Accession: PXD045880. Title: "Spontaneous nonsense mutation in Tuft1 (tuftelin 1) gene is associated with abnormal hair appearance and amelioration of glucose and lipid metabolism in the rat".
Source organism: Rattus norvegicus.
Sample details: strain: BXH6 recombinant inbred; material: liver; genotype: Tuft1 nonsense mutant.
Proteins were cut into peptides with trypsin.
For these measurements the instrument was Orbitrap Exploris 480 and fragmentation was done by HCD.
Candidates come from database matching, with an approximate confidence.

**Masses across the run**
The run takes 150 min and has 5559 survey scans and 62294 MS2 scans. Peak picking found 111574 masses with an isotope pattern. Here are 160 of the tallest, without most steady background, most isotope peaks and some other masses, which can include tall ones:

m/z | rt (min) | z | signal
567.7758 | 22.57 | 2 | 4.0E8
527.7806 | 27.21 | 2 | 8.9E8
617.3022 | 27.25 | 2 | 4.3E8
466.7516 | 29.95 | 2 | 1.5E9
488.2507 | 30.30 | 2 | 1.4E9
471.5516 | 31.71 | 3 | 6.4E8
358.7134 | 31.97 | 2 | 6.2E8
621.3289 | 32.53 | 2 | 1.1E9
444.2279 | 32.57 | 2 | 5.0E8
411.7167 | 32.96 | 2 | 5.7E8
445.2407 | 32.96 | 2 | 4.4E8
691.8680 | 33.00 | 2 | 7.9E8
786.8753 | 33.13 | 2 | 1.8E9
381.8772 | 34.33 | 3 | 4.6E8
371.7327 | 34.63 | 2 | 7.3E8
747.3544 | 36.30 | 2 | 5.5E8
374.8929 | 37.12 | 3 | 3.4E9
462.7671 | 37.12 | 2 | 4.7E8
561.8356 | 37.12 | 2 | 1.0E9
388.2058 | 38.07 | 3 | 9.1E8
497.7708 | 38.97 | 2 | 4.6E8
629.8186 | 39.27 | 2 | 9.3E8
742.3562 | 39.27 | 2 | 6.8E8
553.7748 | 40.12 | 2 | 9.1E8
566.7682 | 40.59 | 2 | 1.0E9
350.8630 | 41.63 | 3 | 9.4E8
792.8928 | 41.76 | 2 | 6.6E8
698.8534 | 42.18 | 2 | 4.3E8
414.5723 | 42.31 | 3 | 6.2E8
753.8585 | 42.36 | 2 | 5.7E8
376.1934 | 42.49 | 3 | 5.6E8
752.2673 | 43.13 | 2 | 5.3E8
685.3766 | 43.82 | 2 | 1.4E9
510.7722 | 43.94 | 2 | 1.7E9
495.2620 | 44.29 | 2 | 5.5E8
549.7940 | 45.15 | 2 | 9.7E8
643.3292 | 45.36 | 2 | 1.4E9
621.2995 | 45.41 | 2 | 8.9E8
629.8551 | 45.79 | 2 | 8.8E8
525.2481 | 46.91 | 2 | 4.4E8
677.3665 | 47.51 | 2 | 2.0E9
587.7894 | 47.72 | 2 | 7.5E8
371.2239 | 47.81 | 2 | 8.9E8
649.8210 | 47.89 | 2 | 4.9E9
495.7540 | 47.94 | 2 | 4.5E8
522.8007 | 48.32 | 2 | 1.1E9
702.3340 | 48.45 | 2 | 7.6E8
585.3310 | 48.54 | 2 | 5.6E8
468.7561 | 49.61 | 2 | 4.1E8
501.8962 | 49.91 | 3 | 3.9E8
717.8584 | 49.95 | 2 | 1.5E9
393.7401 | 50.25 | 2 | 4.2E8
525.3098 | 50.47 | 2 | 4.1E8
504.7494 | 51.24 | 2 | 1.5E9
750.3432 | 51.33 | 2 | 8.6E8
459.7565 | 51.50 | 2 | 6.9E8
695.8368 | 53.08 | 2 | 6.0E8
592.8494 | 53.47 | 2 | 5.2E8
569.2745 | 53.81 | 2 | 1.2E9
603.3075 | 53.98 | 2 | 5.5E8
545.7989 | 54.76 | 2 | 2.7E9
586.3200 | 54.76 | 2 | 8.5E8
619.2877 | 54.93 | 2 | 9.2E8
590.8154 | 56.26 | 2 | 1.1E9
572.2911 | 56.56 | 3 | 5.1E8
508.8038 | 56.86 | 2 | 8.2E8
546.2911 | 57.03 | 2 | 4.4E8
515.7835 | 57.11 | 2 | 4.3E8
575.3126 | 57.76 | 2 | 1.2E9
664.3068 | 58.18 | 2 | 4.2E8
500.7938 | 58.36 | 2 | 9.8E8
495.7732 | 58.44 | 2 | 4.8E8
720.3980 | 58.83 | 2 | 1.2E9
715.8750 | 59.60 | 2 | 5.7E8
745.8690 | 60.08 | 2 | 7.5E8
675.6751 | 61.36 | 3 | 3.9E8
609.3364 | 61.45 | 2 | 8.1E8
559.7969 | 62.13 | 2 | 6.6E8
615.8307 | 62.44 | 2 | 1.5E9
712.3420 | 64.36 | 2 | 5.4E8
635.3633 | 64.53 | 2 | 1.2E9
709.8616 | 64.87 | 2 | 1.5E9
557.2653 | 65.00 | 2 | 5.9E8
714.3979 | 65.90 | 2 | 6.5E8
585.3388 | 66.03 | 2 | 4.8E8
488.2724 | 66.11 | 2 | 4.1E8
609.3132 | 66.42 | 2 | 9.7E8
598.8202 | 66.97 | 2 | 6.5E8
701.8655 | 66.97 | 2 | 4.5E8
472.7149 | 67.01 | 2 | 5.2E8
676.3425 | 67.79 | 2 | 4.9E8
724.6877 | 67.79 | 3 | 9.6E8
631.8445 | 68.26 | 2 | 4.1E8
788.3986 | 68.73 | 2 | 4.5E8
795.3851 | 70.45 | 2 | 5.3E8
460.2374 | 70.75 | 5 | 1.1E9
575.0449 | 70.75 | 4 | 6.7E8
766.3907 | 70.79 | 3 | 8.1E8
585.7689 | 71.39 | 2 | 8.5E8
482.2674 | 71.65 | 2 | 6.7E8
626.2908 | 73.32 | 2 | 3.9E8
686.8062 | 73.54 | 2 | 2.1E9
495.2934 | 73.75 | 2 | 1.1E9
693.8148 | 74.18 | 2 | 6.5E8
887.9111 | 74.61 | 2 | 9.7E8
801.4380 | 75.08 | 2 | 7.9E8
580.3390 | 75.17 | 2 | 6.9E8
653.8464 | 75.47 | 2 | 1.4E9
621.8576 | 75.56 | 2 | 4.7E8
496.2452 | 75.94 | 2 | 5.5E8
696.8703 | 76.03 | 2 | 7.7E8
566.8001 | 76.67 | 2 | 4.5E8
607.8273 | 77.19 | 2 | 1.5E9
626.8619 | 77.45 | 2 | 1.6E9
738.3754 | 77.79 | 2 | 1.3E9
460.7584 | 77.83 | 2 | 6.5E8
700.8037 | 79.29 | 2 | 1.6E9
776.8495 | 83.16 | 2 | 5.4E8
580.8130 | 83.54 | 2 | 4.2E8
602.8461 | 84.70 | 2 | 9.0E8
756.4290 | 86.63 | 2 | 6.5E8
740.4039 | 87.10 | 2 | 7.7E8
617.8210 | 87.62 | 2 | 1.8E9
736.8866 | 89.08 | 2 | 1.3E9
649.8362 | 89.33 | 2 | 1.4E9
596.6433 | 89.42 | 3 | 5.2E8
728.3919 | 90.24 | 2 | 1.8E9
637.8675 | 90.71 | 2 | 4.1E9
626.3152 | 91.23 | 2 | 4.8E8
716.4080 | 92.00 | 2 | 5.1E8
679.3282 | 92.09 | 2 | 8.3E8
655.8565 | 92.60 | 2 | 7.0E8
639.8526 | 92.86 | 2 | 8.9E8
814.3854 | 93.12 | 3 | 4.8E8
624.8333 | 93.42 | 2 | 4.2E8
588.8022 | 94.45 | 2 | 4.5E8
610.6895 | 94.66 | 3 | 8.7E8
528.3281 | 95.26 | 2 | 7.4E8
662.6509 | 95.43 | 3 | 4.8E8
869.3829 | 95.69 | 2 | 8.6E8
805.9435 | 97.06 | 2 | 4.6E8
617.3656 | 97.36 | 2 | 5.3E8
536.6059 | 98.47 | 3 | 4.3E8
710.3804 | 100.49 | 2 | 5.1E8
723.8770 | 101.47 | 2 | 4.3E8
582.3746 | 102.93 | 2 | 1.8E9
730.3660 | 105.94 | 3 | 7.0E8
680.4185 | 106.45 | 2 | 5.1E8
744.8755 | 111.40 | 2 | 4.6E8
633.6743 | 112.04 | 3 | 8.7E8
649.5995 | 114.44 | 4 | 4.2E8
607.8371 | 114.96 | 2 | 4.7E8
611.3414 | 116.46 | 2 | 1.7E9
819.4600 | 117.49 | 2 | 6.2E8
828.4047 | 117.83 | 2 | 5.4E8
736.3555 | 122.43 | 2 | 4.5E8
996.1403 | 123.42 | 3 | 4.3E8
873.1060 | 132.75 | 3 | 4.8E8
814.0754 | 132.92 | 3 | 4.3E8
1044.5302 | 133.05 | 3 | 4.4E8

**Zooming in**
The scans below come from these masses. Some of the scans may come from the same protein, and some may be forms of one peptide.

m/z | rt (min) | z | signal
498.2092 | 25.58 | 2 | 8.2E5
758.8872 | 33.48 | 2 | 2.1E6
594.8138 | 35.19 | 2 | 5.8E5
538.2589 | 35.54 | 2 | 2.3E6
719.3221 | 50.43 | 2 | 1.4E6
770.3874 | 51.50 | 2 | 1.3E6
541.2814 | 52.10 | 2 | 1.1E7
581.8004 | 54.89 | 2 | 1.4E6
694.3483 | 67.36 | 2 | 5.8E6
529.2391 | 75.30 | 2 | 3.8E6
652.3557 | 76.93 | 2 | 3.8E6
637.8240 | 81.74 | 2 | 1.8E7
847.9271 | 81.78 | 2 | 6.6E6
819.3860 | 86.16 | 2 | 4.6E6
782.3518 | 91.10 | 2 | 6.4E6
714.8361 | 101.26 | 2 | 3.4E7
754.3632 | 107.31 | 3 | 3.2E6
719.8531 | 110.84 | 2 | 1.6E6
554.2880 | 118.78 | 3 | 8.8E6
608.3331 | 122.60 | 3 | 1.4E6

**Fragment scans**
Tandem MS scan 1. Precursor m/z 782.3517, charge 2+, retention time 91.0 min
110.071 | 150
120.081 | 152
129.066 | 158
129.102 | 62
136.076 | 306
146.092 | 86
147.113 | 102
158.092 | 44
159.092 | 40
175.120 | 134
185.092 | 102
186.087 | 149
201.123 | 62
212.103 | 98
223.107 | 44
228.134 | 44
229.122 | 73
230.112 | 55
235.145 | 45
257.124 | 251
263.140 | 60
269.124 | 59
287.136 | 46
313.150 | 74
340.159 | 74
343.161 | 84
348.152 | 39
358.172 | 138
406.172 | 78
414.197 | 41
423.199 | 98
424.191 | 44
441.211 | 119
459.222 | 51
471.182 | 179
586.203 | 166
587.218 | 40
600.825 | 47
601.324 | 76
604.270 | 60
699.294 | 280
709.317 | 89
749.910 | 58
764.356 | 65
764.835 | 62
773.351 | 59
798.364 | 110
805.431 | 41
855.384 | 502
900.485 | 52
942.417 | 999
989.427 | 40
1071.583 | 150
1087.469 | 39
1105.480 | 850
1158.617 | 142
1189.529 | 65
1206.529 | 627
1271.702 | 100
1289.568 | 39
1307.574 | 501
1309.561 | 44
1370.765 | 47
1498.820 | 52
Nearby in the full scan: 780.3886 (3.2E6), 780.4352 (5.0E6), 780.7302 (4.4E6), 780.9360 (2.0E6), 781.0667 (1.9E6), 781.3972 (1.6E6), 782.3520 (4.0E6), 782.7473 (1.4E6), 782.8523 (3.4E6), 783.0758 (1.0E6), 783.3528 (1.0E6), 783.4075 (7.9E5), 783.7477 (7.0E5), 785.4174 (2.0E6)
Fragment ions:
m/z 175.120: y1
m/z 471.182: y3
m/z 699.294: y5
m/z 798.364: y6
m/z 855.384: y7
m/z 942.417: y8
m/z 1105.480: y9
m/z 1206.529: y10
m/z 1307.574: y11
m/z 129.066: b2
m/z 257.124: b3
m/z 358.172: b4
m/z 459.222: b5
m/z 709.317: b7
m/z 158.092: y1-NH3
m/z 1087.469: y9-H2O
m/z 1289.568: y11-H2O
m/z 340.159: b4-H2O
m/z 441.211: b5-H2O
m/z 604.270: b6-H2O
m/z 773.351: parent-H2O++
m/z 186.087: int(GQ)
m/z 212.103: int(QT-H2O)
m/z 230.112: int(QT)
m/z 269.124: int(GQT-H2O)
m/z 287.136: int(GQT)
m/z 120.081: imm F
m/z 136.076: imm Y
Match: AGQTTYSGVIDC(+45.99)FR
P(correct): 0.99

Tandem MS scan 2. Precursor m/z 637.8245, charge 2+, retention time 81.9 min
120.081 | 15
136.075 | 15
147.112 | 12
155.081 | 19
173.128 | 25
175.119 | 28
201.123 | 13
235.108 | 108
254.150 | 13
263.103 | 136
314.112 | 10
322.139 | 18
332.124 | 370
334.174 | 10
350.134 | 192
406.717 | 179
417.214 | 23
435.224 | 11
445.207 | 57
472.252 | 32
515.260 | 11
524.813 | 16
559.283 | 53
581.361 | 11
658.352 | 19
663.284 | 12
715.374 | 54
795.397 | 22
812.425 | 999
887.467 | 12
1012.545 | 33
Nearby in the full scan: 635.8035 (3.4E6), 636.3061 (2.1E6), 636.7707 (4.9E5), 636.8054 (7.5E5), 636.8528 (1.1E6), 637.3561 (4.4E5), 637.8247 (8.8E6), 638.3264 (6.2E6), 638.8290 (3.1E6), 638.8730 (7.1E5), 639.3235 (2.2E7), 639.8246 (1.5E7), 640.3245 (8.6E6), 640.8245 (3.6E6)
Fragment ions:
m/z 175.119: y1
m/z 472.252: y4
m/z 559.283: y5
m/z 658.352: y6
m/z 715.374: y7
m/z 812.425: y8
m/z 406.717: y8++
m/z 1012.545: y10
m/z 263.103: b2
m/z 350.134: b3
m/z 795.397: y8-NH3
m/z 332.124: b3-H2O
m/z 445.207: b4-H2O
m/z 235.108: a2
m/z 322.139: a3
m/z 155.081: int(PG)
m/z 173.128: int(SI-CO)
m/z 201.123: int(SI)
m/z 254.150: int(PGV)
m/z 120.081: imm F
Match: DFSIPGVSPAER
P(correct): 0.99

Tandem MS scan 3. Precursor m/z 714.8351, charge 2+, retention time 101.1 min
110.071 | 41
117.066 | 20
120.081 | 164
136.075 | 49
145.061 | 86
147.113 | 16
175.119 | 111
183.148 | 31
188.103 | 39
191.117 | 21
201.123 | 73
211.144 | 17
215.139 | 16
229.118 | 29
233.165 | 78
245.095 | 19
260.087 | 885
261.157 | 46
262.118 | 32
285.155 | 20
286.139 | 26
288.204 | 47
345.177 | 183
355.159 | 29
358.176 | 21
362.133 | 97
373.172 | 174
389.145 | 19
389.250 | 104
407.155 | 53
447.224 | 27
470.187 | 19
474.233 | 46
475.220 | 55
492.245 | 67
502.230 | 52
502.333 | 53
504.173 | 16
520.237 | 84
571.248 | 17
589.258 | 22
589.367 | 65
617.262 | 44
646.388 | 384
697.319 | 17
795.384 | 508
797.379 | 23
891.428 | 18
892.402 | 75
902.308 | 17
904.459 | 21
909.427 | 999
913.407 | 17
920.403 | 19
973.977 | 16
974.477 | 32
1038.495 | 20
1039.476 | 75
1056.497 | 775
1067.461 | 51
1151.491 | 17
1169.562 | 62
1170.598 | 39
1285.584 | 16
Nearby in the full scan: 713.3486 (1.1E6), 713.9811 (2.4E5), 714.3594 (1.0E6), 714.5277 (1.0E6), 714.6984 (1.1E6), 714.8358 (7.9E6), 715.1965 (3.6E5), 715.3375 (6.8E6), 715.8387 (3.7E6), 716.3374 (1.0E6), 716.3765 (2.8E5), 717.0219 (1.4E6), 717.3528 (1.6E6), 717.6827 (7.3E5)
Fragment ions:
m/z 175.119: y1
m/z 288.204: y2
m/z 389.250: y3
m/z 502.333: y4
m/z 589.367: y5
m/z 646.388: y6
m/z 795.384: y7
m/z 909.427: y8
m/z 1056.497: y9
m/z 145.061: b2
m/z 260.087: b3
m/z 373.172: b4
m/z 520.237: b5
m/z 892.402: y8-NH3
m/z 1038.495: y9-H2O
m/z 1039.476: y9-NH3
m/z 355.159: b4-H2O
m/z 502.230: b5-H2O
m/z 617.262: b6-NH3
m/z 117.066: a2
m/z 345.177: a4
m/z 492.245: a5
m/z 201.123: int(SL)
m/z 215.139: int(LT)
m/z 229.118: int(DL)
m/z 233.165: int(LF-CO)
m/z 261.157: int(LF)
m/z 262.118: int(FN)
m/z 286.139: int(GDL)
m/z 120.081: imm F
Match: SGDLFNC(+45.99)GSLTIR
P(correct): 0.99

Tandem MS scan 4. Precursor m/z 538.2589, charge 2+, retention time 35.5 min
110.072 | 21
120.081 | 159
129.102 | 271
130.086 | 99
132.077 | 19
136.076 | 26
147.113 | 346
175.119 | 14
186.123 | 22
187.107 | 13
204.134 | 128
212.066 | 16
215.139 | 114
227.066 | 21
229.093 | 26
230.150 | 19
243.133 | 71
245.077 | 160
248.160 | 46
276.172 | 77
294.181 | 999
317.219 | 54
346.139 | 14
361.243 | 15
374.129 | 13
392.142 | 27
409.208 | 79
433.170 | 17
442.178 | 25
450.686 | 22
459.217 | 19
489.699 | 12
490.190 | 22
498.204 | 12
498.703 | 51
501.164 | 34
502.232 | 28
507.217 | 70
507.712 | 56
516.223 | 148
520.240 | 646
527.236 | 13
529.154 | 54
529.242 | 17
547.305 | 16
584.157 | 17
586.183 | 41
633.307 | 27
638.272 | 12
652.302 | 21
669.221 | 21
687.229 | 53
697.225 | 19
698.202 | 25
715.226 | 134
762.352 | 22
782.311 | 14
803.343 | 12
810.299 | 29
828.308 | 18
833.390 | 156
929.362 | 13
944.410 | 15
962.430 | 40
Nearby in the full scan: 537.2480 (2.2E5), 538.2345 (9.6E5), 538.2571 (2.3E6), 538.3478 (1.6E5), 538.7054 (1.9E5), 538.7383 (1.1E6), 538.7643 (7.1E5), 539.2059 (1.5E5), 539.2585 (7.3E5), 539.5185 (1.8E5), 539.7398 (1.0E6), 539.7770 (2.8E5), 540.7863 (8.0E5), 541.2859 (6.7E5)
Fragment ions:
m/z 147.113: y1
m/z 633.307: y5
m/z 762.352: y6
m/z 833.390: y7
m/z 962.430: y8
m/z 243.133: b2
m/z 129.102: y1-H2O
m/z 130.086: y1-NH3
m/z 215.139: a2
Match: LEAELDEEK
P(correct): 0.90

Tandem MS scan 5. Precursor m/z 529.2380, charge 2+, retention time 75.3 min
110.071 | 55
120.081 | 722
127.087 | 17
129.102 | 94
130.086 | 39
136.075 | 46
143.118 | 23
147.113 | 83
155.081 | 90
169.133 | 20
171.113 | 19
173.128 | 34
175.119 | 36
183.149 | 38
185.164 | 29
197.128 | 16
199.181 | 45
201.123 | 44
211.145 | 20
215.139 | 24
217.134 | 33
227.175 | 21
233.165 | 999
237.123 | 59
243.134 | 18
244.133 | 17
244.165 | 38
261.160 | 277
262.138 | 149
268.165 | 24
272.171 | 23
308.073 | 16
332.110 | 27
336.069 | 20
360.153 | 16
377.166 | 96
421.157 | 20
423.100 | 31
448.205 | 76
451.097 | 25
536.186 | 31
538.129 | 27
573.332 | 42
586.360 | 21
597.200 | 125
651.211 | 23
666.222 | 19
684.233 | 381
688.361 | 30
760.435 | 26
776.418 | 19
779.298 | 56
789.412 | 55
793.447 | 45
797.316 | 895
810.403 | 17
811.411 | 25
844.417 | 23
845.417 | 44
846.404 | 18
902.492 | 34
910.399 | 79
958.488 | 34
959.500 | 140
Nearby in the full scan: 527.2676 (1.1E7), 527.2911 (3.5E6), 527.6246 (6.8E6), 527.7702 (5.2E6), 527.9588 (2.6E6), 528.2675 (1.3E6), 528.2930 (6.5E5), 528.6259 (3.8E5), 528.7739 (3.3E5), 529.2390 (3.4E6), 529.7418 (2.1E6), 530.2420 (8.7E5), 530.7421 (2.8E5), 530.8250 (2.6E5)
Fragment ions:
m/z 147.113: y1
m/z 262.138: y2
m/z 377.166: y3
m/z 448.205: y4
m/z 597.200: y5
m/z 684.233: y6
m/z 797.316: y7
m/z 910.399: y8
m/z 261.160: b2
m/z 129.102: y1-H2O
m/z 130.086: y1-NH3
m/z 666.222: y6-H2O
m/z 779.298: y7-H2O
m/z 233.165: a2
m/z 173.128: int(LS-CO)
m/z 199.181: int(IL-CO)
m/z 201.123: int(LS)
m/z 227.175: int(IL)
m/z 308.073: int(SC(+45.99)A)
m/z 336.069: int(C(+45.99)AD)
m/z 421.157: int(LSC(+45.99)A)
m/z 423.100: int(SC(+45.99)AD)
m/z 451.097: int(C(+45.99)ADD)
m/z 120.081: imm F
Match: FILSC(+45.99)ADDK
P(correct): 0.99

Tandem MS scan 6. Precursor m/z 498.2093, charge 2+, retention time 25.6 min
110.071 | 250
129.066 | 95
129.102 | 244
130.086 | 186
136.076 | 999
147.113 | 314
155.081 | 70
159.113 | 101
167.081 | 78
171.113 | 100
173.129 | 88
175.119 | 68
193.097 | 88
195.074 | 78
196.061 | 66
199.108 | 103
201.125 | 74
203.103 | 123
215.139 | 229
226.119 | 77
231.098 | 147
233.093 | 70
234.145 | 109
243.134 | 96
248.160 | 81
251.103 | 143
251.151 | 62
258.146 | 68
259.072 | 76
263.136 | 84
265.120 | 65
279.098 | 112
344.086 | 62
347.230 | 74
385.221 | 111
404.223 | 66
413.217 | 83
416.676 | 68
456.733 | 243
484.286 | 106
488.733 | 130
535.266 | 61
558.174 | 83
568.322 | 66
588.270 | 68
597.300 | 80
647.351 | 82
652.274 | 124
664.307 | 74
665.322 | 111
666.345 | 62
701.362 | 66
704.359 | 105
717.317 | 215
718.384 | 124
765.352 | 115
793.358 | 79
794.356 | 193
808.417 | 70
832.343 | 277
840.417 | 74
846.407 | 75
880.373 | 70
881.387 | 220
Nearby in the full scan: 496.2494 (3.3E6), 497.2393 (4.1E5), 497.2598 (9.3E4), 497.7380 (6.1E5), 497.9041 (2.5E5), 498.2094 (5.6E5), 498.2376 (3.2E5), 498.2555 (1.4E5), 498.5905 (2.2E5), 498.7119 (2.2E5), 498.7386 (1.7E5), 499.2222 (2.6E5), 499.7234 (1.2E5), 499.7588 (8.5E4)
Fragment ions:
m/z 147.113: y1
m/z 568.322: y5
m/z 717.317: y6
m/z 832.343: y7
m/z 416.676: y7++
m/z 279.098: b2
m/z 129.102: y1-H2O
m/z 130.086: y1-NH3
m/z 258.146: y2-NH3
m/z 251.103: a2
m/z 344.086: int(C(+45.99)GH)
m/z 110.071: imm H
m/z 136.076: imm Y
Match: YDC(+45.99)GHVQK
P(correct): 0.99

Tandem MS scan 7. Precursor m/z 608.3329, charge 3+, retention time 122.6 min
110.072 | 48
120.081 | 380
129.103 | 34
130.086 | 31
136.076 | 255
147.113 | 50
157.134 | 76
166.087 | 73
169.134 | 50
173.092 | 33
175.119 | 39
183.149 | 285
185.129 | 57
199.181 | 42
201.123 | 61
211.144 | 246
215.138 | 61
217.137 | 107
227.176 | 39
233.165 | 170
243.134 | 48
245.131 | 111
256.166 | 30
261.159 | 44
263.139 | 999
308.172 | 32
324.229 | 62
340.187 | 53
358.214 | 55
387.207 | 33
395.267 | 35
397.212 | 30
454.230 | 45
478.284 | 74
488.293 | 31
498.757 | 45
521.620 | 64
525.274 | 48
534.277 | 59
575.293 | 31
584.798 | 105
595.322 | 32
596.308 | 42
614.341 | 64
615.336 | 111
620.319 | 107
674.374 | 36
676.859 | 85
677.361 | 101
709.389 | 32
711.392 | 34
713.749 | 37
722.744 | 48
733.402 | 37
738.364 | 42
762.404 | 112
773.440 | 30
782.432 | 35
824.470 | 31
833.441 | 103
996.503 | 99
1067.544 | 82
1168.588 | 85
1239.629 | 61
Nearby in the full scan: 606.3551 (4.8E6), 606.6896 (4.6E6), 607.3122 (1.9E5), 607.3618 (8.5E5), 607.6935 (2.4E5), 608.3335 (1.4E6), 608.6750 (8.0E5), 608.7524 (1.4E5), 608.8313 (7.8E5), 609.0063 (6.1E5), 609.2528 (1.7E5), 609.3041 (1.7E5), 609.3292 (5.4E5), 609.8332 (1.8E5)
Fragment ions:
m/z 175.119: y1
m/z 615.336: y5
m/z 308.172: y5++
m/z 762.404: y6
m/z 833.441: y7
m/z 996.503: y8
m/z 498.757: y8++
m/z 1067.544: y9
m/z 534.277: y9++
m/z 1168.588: y10
m/z 584.798: y10++
m/z 1239.629: y11
m/z 620.319: y11++
m/z 676.859: y12++
m/z 733.402: y13++
m/z 521.620: y14+++
m/z 261.159: b2
m/z 358.214: b3
m/z 233.165: a2
m/z 324.229: int(PLL)
m/z 395.267: int(PLLA)
m/z 110.072: imm H
m/z 120.081: imm F
m/z 136.076: imm Y
m/z 677.361: y12++ isotope
Match: LFPLLATAYAFHFVGR
P(correct): 0.90

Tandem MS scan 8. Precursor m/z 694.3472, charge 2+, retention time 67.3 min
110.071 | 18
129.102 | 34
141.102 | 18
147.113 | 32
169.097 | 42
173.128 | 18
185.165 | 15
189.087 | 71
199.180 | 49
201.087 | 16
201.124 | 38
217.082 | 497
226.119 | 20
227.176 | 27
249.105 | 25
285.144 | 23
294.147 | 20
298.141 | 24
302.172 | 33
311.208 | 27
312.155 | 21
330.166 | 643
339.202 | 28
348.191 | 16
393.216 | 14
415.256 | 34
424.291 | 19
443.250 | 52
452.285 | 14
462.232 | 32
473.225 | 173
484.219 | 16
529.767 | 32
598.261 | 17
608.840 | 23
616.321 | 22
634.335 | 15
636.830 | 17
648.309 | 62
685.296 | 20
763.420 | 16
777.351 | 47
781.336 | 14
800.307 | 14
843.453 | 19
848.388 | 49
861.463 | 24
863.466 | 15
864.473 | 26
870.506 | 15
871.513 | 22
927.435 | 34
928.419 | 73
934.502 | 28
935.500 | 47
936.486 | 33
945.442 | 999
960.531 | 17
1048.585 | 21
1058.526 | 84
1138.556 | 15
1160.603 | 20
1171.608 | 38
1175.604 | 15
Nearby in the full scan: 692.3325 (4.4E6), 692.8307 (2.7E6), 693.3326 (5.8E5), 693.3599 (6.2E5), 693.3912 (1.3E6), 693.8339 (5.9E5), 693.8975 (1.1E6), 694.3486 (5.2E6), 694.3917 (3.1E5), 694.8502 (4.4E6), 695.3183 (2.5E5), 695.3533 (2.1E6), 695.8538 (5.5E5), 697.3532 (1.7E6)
Fragment ions:
m/z 147.113: y1
m/z 348.191: y3
m/z 462.232: y4
m/z 648.309: y5
m/z 777.351: y6
m/z 848.388: y7
m/z 945.442: y8
m/z 473.225: y8++
m/z 1058.526: y9
m/z 529.767: y9++
m/z 1171.608: y10
m/z 217.082: b2
m/z 330.166: b3
m/z 443.250: b4
m/z 129.102: y1-H2O
m/z 927.435: y8-H2O
m/z 928.419: y8-NH3
m/z 312.155: b3-H2O
m/z 189.087: a2
m/z 302.172: a3
m/z 415.256: a4
m/z 141.102: int(PA-CO)
m/z 169.097: int(PA)
m/z 199.180: int(LL-CO)
m/z 201.087: int(AE)
m/z 227.176: int(LL)
m/z 298.141: int(PAE)
m/z 484.219: int(PAEW)
m/z 598.261: int(PAEWN)
m/z 685.296: int(PAEWNS)
Match: SELLPAEWNSNK
P(correct): 0.99
Another precursor seems to contribute: LGPALATGNVVVM(+15.99)K, charge 2, m/z 693.39; its peaks: y2 294.147, b4 339.202, y3 393.216, b5 452.285, y8 863.466, y9 934.502

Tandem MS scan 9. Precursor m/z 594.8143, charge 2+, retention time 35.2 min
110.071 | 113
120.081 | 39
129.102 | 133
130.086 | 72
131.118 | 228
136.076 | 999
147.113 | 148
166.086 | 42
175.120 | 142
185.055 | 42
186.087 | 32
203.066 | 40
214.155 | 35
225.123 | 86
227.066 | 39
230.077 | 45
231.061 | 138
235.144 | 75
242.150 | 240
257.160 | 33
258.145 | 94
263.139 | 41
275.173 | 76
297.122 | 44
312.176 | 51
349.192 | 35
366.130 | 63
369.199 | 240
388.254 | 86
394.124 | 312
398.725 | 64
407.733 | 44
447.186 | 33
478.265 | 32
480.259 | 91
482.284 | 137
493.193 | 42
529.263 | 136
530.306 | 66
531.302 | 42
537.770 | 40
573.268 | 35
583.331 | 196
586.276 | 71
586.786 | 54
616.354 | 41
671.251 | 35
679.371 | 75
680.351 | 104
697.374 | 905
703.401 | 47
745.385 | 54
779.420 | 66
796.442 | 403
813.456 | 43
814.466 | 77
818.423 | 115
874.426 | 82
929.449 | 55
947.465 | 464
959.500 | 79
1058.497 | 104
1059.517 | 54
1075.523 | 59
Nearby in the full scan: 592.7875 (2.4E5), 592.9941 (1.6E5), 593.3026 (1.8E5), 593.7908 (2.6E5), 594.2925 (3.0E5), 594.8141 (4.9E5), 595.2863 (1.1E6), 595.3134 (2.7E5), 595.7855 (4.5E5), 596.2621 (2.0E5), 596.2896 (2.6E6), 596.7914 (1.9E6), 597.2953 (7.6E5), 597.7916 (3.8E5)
Fragment ions:
m/z 147.113: y1
m/z 275.173: y2
m/z 388.254: y3
m/z 703.401: y6
m/z 818.423: y7
m/z 947.465: y8
m/z 1075.523: y9
m/z 242.150: b2
m/z 129.102: y1-H2O
m/z 130.086: y1-NH3
m/z 257.160: y2-H2O
m/z 258.145: y2-NH3
m/z 929.449: y8-H2O
m/z 1058.497: y9-NH3
m/z 529.263: y9-H2O++
m/z 225.123: b2-NH3
m/z 214.155: a2
Match: LQEDSEVLQK
P(correct): 0.99

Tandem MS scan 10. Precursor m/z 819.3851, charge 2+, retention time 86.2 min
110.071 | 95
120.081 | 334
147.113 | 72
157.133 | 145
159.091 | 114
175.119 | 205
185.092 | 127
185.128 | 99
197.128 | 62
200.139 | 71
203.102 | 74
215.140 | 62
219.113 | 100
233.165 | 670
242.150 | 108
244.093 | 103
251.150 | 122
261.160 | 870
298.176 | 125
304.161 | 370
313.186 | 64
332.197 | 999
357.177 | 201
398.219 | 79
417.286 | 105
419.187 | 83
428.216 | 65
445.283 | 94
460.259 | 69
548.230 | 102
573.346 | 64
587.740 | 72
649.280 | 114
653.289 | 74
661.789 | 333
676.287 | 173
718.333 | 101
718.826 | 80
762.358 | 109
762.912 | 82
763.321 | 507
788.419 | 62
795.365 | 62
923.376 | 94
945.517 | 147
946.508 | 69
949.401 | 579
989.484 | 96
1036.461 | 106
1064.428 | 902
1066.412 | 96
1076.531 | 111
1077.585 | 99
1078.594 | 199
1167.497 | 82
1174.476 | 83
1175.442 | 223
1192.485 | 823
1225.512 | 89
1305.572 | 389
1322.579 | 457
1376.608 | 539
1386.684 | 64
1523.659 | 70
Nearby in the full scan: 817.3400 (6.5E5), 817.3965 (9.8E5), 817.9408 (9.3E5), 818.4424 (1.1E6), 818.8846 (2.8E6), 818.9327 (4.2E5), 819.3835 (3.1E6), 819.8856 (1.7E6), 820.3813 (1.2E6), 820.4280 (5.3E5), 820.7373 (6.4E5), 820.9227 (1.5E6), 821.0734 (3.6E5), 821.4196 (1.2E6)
Fragment ions:
m/z 175.119: y1
m/z 304.161: y2
m/z 762.358: y6
m/z 1225.512: y11
m/z 1322.579: y12
m/z 661.789: y12++
m/z 718.333: y13++
m/z 203.102: b2
m/z 649.280: b6
m/z 989.484: b10
m/z 1076.531: b11
m/z 185.092: b2-H2O
m/z 298.176: b3-H2O
Match: TTLPC(+45.99)SGLGISEEER
P(correct): 0.98
Another precursor seems to contribute: IFALQDWSQEDER, charge 2, m/z 818.88; its peaks: b2 261.160, b3 332.197, y3 419.187, b4 445.283, y4 548.230, y5 676.287, y6 763.321, y7 949.401, y8 1064.428, y9 1192.485, y10 1305.572, y11 1376.608

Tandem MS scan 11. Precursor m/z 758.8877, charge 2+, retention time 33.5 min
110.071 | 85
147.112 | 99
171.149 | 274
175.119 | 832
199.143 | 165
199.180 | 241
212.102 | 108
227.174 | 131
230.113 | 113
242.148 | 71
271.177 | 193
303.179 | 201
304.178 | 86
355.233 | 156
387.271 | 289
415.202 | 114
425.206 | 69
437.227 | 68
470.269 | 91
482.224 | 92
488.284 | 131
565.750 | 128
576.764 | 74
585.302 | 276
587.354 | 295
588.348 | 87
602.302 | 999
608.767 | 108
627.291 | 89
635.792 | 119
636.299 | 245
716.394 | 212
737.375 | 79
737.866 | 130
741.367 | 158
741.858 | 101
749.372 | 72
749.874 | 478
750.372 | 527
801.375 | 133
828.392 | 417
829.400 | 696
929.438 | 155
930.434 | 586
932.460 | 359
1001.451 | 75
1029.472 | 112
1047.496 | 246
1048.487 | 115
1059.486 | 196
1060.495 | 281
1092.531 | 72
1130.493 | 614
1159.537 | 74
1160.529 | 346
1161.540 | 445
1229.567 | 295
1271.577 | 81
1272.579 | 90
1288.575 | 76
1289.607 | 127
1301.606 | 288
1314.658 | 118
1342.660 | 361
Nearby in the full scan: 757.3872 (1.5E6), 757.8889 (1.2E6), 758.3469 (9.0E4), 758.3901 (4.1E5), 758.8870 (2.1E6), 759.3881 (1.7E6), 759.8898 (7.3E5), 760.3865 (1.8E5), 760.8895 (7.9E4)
Fragment ions:
m/z 175.119: y1
m/z 387.271: y3
m/z 587.354: y5
m/z 716.394: y6
m/z 932.460: y8
m/z 1047.496: y9
m/z 602.302: y10++
m/z 199.143: b2
m/z 470.269: b4
m/z 585.302: b5
m/z 801.375: b7
m/z 1001.451: b9
m/z 1130.493: b10
m/z 565.750: b10++
m/z 1229.567: b11
m/z 1342.660: b12
m/z 271.177: y2-NH3
m/z 1029.472: y9-H2O
m/z 1301.606: y11-NH3
m/z 171.149: a2
m/z 1314.658: a12
m/z 749.874: parent-H2O++
m/z 750.372: parent-NH3++
Match: VVDRDSEEAEVIR
P(correct): 0.99
Another precursor seems to contribute: LLQTETPAQNDQR, charge 2, m/z 757.39; its peaks: b2 227.174, y2 303.179, b3 355.233, y7 828.392, y8 929.438, y10 1159.537

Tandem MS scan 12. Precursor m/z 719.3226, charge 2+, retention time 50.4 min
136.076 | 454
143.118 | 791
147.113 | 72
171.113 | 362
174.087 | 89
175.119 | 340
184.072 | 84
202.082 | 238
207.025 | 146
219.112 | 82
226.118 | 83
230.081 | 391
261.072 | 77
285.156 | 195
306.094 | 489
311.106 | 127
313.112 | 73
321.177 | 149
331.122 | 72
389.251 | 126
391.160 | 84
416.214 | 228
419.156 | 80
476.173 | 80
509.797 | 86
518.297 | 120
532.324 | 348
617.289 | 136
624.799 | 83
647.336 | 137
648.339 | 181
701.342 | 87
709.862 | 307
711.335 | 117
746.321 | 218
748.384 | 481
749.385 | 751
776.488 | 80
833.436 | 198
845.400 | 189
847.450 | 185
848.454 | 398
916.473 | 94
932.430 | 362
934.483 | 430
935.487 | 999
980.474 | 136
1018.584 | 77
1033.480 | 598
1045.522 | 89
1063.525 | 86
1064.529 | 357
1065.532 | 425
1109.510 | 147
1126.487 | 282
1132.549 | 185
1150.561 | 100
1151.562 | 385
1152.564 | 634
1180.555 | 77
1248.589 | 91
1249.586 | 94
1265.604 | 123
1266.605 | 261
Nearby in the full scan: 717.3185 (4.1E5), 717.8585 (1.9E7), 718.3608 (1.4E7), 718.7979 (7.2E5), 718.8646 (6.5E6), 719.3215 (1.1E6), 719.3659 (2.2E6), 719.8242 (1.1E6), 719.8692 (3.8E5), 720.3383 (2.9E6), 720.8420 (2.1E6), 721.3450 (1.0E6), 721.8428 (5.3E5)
Fragment ions:
m/z 147.113: y1
m/z 416.214: y4
m/z 617.289: y6
m/z 845.400: y8
m/z 932.430: y9
m/z 1033.480: y10
m/z 1132.549: y11
m/z 207.025: b2
m/z 306.094: b3
Match: GC(+45.99)VVTSVESNPDGK
P(correct): 0.99
Another precursor seems to contribute: GLNSESVTEETLR, charge 2, m/z 717.85; its peaks: b2 171.113, y1 175.119, b3 285.156, y3 389.251, y4 518.297, y5 647.336, y6 748.384, y7 847.450, y8 934.483, y9 1063.525, y10 1150.561

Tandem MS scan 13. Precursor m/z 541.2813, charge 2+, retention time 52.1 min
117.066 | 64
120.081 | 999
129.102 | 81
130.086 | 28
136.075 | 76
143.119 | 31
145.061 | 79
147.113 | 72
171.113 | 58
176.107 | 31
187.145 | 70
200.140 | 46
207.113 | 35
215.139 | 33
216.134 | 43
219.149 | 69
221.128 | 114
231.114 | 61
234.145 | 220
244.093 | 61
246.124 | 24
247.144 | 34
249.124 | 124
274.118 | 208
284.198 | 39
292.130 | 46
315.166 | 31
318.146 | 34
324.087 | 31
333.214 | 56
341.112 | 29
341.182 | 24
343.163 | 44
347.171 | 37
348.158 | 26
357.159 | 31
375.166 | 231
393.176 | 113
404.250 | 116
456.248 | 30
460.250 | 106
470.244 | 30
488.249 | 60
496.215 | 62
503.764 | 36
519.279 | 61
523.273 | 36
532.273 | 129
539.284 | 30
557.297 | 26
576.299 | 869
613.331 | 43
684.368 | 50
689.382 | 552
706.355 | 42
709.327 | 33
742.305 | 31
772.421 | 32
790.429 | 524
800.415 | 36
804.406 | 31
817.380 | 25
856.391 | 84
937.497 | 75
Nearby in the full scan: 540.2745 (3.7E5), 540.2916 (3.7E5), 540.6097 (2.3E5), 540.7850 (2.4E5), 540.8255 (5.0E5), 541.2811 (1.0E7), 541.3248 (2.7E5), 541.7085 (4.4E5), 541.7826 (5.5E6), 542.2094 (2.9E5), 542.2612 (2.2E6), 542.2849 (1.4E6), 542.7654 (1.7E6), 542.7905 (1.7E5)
Fragment ions:
m/z 147.113: y1
m/z 234.145: y2
m/z 333.214: y3
m/z 404.250: y4
m/z 519.279: y5
m/z 576.299: y6
m/z 689.382: y7
m/z 790.429: y8
m/z 937.497: y9
m/z 145.061: b2
m/z 292.130: b3
m/z 393.176: b4
m/z 129.102: y1-H2O
m/z 130.086: y1-NH3
m/z 216.134: y2-H2O
m/z 772.421: y8-H2O
m/z 460.250: y9-H2O++
m/z 503.764: y10-H2O++
m/z 274.118: b3-H2O
m/z 375.166: b4-H2O
m/z 488.249: b5-H2O
m/z 117.066: a2
m/z 532.273: parent-H2O++
m/z 143.119: int(IG-CO)
m/z 171.113: int(IG)
m/z 187.145: int(TI-CO)
m/z 215.139: int(TI)
m/z 221.128: int(FT-CO)
m/z 231.114: int(FT-H2O)
m/z 244.093: int(GDA)
m/z 249.124: int(FT)
m/z 343.163: int(GDAV)
m/z 120.081: imm F
Match: GSFTIGDAVSK
P(correct): 0.99

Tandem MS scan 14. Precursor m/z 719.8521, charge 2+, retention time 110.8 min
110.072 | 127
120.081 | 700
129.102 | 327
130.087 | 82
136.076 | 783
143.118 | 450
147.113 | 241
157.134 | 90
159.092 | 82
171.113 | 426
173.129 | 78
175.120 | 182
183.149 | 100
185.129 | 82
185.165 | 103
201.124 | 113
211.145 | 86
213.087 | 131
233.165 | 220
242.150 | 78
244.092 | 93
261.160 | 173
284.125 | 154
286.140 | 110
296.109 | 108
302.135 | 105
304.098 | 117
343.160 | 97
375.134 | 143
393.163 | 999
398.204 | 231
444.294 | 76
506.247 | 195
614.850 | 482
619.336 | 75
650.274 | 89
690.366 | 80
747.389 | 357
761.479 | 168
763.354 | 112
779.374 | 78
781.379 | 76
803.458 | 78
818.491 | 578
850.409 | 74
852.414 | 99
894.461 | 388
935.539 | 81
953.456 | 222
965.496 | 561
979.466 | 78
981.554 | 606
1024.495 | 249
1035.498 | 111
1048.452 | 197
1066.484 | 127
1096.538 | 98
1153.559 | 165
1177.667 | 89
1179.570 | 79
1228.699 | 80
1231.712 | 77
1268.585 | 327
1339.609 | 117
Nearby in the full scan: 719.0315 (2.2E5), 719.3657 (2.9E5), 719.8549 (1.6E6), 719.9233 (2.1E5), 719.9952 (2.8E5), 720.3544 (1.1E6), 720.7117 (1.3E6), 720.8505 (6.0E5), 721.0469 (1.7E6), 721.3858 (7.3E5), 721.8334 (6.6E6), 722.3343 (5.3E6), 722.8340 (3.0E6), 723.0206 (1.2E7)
Fragment ions:
m/z 147.113: y1
m/z 296.109: y2
m/z 393.163: y3
m/z 506.247: y4
m/z 619.336: y5
m/z 690.366: y6
m/z 747.389: y7
m/z 894.461: y8
m/z 965.496: y9
m/z 1096.538: y10
m/z 1153.559: y11
m/z 1268.585: y12
m/z 171.113: b2
m/z 286.140: b3
m/z 343.160: b4
m/z 129.102: y1-H2O
m/z 130.087: y1-NH3
m/z 143.118: a2
m/z 157.134: int(AL-CO)
m/z 183.149: int(LP-CO)
m/z 185.129: int(AL)
m/z 211.145: int(LP)
m/z 242.150: int(GAL)
m/z 244.092: int(ADG)
m/z 304.098: int(DGM)
m/z 375.134: int(ADGM)
m/z 120.081: imm F
Match: VADGMAFGALLPC(+45.99)K
P(correct): 0.99

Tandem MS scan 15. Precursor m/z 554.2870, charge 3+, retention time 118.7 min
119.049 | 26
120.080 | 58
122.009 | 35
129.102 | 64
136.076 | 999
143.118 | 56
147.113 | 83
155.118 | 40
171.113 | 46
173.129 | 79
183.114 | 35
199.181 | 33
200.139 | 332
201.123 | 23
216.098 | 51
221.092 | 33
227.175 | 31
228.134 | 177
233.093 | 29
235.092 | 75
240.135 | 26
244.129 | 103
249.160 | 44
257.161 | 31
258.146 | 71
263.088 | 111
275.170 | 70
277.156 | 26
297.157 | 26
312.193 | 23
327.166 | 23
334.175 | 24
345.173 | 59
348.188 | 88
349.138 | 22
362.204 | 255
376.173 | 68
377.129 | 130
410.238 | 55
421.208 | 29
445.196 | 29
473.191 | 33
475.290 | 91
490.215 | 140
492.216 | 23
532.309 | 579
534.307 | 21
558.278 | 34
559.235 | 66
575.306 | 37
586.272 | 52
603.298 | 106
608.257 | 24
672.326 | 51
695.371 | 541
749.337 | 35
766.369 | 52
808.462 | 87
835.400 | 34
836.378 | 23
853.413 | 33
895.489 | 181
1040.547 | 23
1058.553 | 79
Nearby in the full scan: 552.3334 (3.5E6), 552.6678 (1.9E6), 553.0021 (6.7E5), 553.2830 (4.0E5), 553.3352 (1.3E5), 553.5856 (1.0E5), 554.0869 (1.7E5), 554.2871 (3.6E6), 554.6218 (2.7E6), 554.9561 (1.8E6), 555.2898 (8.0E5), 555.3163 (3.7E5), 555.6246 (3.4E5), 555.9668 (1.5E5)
Fragment ions:
m/z 147.113: y1
m/z 275.170: y2
m/z 362.204: y3
m/z 475.290: y4
m/z 532.309: y5
m/z 695.371: y6
m/z 348.188: y6++
m/z 808.462: y7
m/z 895.489: y8
m/z 1058.553: y9
m/z 228.134: b2
m/z 377.129: b3
m/z 490.215: b4
m/z 603.298: b5
m/z 766.369: b6
m/z 129.102: y1-H2O
m/z 257.161: y2-H2O
m/z 258.146: y2-NH3
m/z 345.173: y3-NH3
m/z 1040.547: y9-H2O
m/z 473.191: b4-NH3
m/z 586.272: b5-NH3
m/z 749.337: b6-NH3
m/z 200.139: a2
m/z 349.138: a3
m/z 575.306: a5
m/z 143.118: int(GI-CO)
m/z 171.113: int(GI)
m/z 173.129: int(SL-CO)
m/z 183.114: int(SL-H2O)
m/z 199.181: int(LL-CO)
m/z 201.123: int(SL)
m/z 216.098: int(SQ)
m/z 221.092: int(YG)
m/z 227.175: int(LL)
m/z 235.092: int(LC(+45.99)-CO)
m/z 249.160: int(LY-CO)
m/z 263.088: int(LC(+45.99))
m/z 277.156: int(LY)
m/z 334.175: int(LYG)
m/z 376.173: int(LC(+45.99)L)
m/z 421.208: int(SLYG)
m/z 136.076: imm Y
Match: NLC(+45.99)LLYSLYGISQK
P(correct): 0.99

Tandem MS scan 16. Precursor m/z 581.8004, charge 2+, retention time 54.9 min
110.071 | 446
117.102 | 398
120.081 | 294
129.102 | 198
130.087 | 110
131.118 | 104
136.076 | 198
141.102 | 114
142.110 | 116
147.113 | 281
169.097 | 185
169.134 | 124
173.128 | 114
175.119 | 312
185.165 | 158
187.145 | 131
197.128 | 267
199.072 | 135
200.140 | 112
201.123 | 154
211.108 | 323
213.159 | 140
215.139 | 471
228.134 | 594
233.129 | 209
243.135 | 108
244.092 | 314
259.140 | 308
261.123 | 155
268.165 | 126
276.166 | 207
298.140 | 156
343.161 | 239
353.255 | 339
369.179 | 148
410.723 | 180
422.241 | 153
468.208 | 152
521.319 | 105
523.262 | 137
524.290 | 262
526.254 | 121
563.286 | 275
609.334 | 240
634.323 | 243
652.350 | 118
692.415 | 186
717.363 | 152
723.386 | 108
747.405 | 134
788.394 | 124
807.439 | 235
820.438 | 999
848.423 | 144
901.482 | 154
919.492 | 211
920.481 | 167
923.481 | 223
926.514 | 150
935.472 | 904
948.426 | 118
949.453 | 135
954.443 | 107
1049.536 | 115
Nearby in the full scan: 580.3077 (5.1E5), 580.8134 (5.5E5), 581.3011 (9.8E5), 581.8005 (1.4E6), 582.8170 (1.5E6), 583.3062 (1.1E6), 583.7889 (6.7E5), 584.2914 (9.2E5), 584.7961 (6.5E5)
Fragment ions:
m/z 147.113: y1
m/z 422.241: y3
m/z 652.350: y5
m/z 723.386: y6
m/z 820.438: y7
m/z 410.723: y7++
m/z 935.472: y8
m/z 228.134: b2
m/z 343.161: b3
m/z 129.102: y1-H2O
m/z 130.087: y1-NH3
m/z 523.262: y9-H2O++
m/z 211.108: b2-NH3
m/z 200.140: a2
m/z 120.081: imm F
Match: VQDPAMVQFK
P(correct): 0.99

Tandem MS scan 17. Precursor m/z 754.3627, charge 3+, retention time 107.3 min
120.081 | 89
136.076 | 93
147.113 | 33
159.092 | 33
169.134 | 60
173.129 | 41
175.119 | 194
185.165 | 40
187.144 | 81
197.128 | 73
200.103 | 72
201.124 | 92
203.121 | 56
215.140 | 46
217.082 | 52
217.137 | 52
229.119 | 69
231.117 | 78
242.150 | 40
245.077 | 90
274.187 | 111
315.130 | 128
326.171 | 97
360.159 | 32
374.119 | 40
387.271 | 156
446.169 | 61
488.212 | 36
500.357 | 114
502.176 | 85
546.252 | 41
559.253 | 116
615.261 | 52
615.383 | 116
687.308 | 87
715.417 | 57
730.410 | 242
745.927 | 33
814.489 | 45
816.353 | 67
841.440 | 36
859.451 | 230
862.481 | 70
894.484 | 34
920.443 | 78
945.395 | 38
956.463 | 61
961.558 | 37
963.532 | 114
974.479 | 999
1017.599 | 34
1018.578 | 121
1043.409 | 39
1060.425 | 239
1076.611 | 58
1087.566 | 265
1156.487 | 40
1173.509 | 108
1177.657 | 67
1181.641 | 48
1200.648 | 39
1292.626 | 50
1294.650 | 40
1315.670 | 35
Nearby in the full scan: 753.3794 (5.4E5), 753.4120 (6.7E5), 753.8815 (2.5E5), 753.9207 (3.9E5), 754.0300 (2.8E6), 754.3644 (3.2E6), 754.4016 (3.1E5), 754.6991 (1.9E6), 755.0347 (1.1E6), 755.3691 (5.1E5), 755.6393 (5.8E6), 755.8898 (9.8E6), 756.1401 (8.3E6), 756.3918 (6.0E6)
Fragment ions:
m/z 175.119: y1
m/z 274.187: y2
m/z 387.271: y3
m/z 500.357: y4
m/z 615.383: y5
m/z 730.410: y6
m/z 859.451: y7
m/z 974.479: y8
m/z 1087.566: y9
m/z 1200.648: y10
m/z 1315.670: y11
m/z 200.103: b2
m/z 315.130: b3
m/z 446.169: b4
m/z 559.253: b5
m/z 687.308: b6
m/z 816.353: b7
m/z 945.395: b8
m/z 1060.425: b9
m/z 1173.509: b10
m/z 841.440: y7-H2O
m/z 956.463: y8-H2O
m/z 1156.487: b10-NH3
m/z 201.124: int(DL-CO)
m/z 217.082: int(ED-CO)
m/z 229.119: int(DL)
m/z 242.150: int(LQ)
m/z 245.077: int(ED)
m/z 360.159: int(DML)
m/z 374.119: int(EED)
m/z 502.176: int(QEED)
Match: AQDMLQEEDLIDEDDILVR isolated at M+1
P(correct): 0.90

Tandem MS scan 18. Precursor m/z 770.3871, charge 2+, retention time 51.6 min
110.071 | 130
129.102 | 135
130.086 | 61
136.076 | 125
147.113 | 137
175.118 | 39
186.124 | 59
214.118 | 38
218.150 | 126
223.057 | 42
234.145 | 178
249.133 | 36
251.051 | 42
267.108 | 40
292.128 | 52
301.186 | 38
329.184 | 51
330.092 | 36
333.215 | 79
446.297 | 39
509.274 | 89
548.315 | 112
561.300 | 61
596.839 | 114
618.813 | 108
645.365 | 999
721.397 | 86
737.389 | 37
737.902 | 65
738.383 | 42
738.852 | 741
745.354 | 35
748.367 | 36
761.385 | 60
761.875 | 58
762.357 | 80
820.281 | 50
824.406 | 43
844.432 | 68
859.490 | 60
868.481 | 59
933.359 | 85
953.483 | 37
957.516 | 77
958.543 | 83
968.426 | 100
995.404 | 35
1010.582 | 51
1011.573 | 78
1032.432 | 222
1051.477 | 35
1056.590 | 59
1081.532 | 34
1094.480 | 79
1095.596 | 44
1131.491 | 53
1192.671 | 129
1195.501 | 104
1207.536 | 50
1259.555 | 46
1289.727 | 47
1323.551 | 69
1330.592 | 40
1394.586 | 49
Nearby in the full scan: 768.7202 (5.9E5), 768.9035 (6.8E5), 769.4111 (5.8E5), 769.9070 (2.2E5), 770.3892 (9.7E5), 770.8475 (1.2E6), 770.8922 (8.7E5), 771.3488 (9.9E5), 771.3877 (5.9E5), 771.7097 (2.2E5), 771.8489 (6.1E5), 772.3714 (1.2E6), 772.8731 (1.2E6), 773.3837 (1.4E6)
Fragment ions:
m/z 147.113: y1
m/z 234.145: y2
m/z 333.215: y3
m/z 446.297: y4
m/z 859.490: y8
m/z 958.543: y9
m/z 1095.596: y10
m/z 548.315: y10++
m/z 1192.671: y11
m/z 596.839: y11++
m/z 1289.727: y12
m/z 645.365: y12++
m/z 251.051: b2
m/z 995.404: b9
m/z 1094.480: b10
m/z 1207.536: b11
m/z 129.102: y1-H2O
m/z 130.086: y1-NH3
m/z 330.092: b3-H2O
m/z 223.057: a2
m/z 761.385: parent-H2O++
m/z 761.875: parent-NH3++
m/z 110.071: imm H
Match: C(+45.99)TPPHVENAVIVSK
P(correct): 0.99

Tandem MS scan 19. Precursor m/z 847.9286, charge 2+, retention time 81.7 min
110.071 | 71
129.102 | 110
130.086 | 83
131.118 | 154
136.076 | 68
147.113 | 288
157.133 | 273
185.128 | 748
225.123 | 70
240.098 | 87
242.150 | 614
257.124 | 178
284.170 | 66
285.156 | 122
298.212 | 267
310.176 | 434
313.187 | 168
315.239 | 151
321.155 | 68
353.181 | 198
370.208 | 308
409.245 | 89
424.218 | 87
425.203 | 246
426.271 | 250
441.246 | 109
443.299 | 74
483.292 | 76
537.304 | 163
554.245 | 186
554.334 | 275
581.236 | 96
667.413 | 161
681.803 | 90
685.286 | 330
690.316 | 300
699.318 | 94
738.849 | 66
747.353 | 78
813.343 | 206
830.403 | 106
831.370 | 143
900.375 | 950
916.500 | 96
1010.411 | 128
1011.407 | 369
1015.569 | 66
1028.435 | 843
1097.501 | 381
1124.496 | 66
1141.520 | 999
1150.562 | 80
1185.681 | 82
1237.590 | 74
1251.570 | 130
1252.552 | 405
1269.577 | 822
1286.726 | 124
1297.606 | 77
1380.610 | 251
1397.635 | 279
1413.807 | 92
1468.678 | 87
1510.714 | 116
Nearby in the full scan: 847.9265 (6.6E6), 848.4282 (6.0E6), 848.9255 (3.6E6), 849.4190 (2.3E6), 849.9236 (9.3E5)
Fragment ions:
m/z 147.113: y1
m/z 310.176: y2
m/z 425.203: y3
m/z 554.245: y4
m/z 685.286: y5
m/z 813.343: y6
m/z 900.375: y7
m/z 1028.435: y8
m/z 1141.520: y9
m/z 1269.577: y10
m/z 1397.635: y11
m/z 699.318: y11++
m/z 1510.714: y12
m/z 185.128: b2
m/z 298.212: b3
m/z 426.271: b4
m/z 554.334: b5
m/z 667.413: b6
m/z 129.102: y1-H2O
m/z 130.086: y1-NH3
m/z 1011.407: y8-NH3
m/z 1124.496: y9-NH3
m/z 1251.570: y10-H2O
m/z 1252.552: y10-NH3
m/z 1380.610: y11-NH3
m/z 690.316: y11-H2O++
m/z 747.353: y12-NH3++
m/z 409.245: b4-NH3
m/z 537.304: b5-NH3
m/z 157.133: a2
m/z 242.150: int(LQ)
m/z 257.124: int(QQ)
m/z 313.187: int(ALQ)
m/z 370.208: int(LQQ)
m/z 441.246: int(ALQQ)
m/z 483.292: int(LQQL)
m/z 136.076: imm Y
Match: LALQQLQSQMEDYK
P(correct): 0.99

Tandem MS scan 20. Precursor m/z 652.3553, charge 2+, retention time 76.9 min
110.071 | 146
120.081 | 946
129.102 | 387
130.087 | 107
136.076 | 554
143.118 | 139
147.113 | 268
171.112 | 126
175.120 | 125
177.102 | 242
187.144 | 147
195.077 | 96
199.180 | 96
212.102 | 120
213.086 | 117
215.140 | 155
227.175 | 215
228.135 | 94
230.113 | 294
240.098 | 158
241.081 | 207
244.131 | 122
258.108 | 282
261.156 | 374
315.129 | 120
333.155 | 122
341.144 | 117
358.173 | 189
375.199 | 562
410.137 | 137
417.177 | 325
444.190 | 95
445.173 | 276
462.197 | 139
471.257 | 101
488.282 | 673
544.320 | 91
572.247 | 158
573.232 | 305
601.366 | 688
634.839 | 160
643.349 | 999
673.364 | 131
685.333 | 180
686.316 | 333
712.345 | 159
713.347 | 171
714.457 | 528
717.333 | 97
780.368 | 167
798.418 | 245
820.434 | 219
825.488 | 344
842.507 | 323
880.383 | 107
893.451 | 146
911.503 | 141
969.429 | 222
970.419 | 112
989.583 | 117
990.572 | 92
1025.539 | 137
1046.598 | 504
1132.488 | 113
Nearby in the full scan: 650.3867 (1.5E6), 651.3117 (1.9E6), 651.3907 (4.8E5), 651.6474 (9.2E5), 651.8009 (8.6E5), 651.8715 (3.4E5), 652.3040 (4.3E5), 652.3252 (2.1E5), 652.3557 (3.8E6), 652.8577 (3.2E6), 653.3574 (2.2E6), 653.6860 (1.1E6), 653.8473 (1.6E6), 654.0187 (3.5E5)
Fragment ions:
m/z 147.113: y1
m/z 261.156: y2
m/z 375.199: y3
m/z 488.282: y4
m/z 601.366: y5
m/z 714.457: y6
m/z 842.507: y7
m/z 989.583: y8
m/z 1046.598: y9
m/z 258.108: b2
m/z 315.129: b3
m/z 462.197: b4
m/z 129.102: y1-H2O
m/z 130.087: y1-NH3
m/z 244.131: y2-NH3
m/z 358.173: y3-NH3
m/z 471.257: y4-NH3
m/z 825.488: y7-NH3
m/z 240.098: b2-H2O
m/z 241.081: b2-NH3
m/z 444.190: b4-H2O
m/z 445.173: b4-NH3
m/z 572.247: b5-H2O
m/z 573.232: b5-NH3
m/z 685.333: b6-H2O
m/z 686.316: b6-NH3
m/z 798.418: b7-H2O
m/z 911.503: b8-H2O
m/z 1025.539: b9-H2O
m/z 230.113: a2
m/z 643.349: parent-H2O++
m/z 199.180: int(LL-CO)
m/z 227.175: int(LL)
m/z 228.135: int(LN)
m/z 333.155: int(GFQ)
m/z 120.081: imm F
Match: QEGFQLLLNNK
P(correct): 0.99

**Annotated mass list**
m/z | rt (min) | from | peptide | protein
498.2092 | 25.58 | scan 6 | YDC(+45.99)GHVQK | Mrps12
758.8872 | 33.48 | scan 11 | VVDRDSEEAEVIR | Parp1
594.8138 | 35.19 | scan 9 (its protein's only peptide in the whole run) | LQEDSEVLQK | Qtrt2 (rests on one peptide)
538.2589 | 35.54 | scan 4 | LEAELDEEK | Cgn
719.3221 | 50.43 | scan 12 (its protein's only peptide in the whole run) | GC(+45.99)VVTSVESNPDGK | Plek (rests on one peptide)
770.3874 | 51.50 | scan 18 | C(+45.99)TPPHVENAVIVSK | Cr1l
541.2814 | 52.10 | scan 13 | GSFTIGDAVSK | C4
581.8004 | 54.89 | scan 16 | VQDPAMVQFK | Cgn
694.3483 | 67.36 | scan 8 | SELLPAEWNSNK | Psmf1
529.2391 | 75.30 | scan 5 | FILSC(+45.99)ADDK | Pafah1b1
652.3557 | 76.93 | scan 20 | QEGFQLLLNNK | Rmdn3
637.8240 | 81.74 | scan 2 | DFSIPGVSPAER | Acad11
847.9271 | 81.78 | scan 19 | LALQQLQSQMEDYK | Cgn
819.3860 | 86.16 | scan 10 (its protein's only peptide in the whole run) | TTLPC(+45.99)SGLGISEEER | Znfx1 (rests on one peptide)
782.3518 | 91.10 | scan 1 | AGQTTYSGVIDC(+45.99)FR | Slc25a12
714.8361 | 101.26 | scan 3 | SGDLFNC(+45.99)GSLTIR | Bckdhb
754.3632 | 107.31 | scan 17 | AQDMLQEEDLIDEDDILVR isolated at M+1 | -
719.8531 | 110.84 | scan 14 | VADGMAFGALLPC(+45.99)K | Parp1
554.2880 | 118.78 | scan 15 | NLC(+45.99)LLYSLYGISQK | Acox1
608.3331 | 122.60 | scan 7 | LFPLLATAYAFHFVGR | Acox1

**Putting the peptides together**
- Scans 4, 16 and 19: 3 peptides of Cingulin (Cgn, A0ABK0LBY8). These scans cover residues 278-287, 877-890 and 984-992 of its 1213 residues.
- Scans 7 and 15: 2 peptides of Peroxisomal acyl-coenzyme A oxidase 1 (Acox1, P07872). These scans cover residues 331-346 and 557-570 of its 661 residues.
- Scans 11 and 14: 2 peptides of Poly [ADP-ribose] polymerase 1 (Parp1, P27008). These scans cover residues 284-297 and 803-815 of its 1014 residues.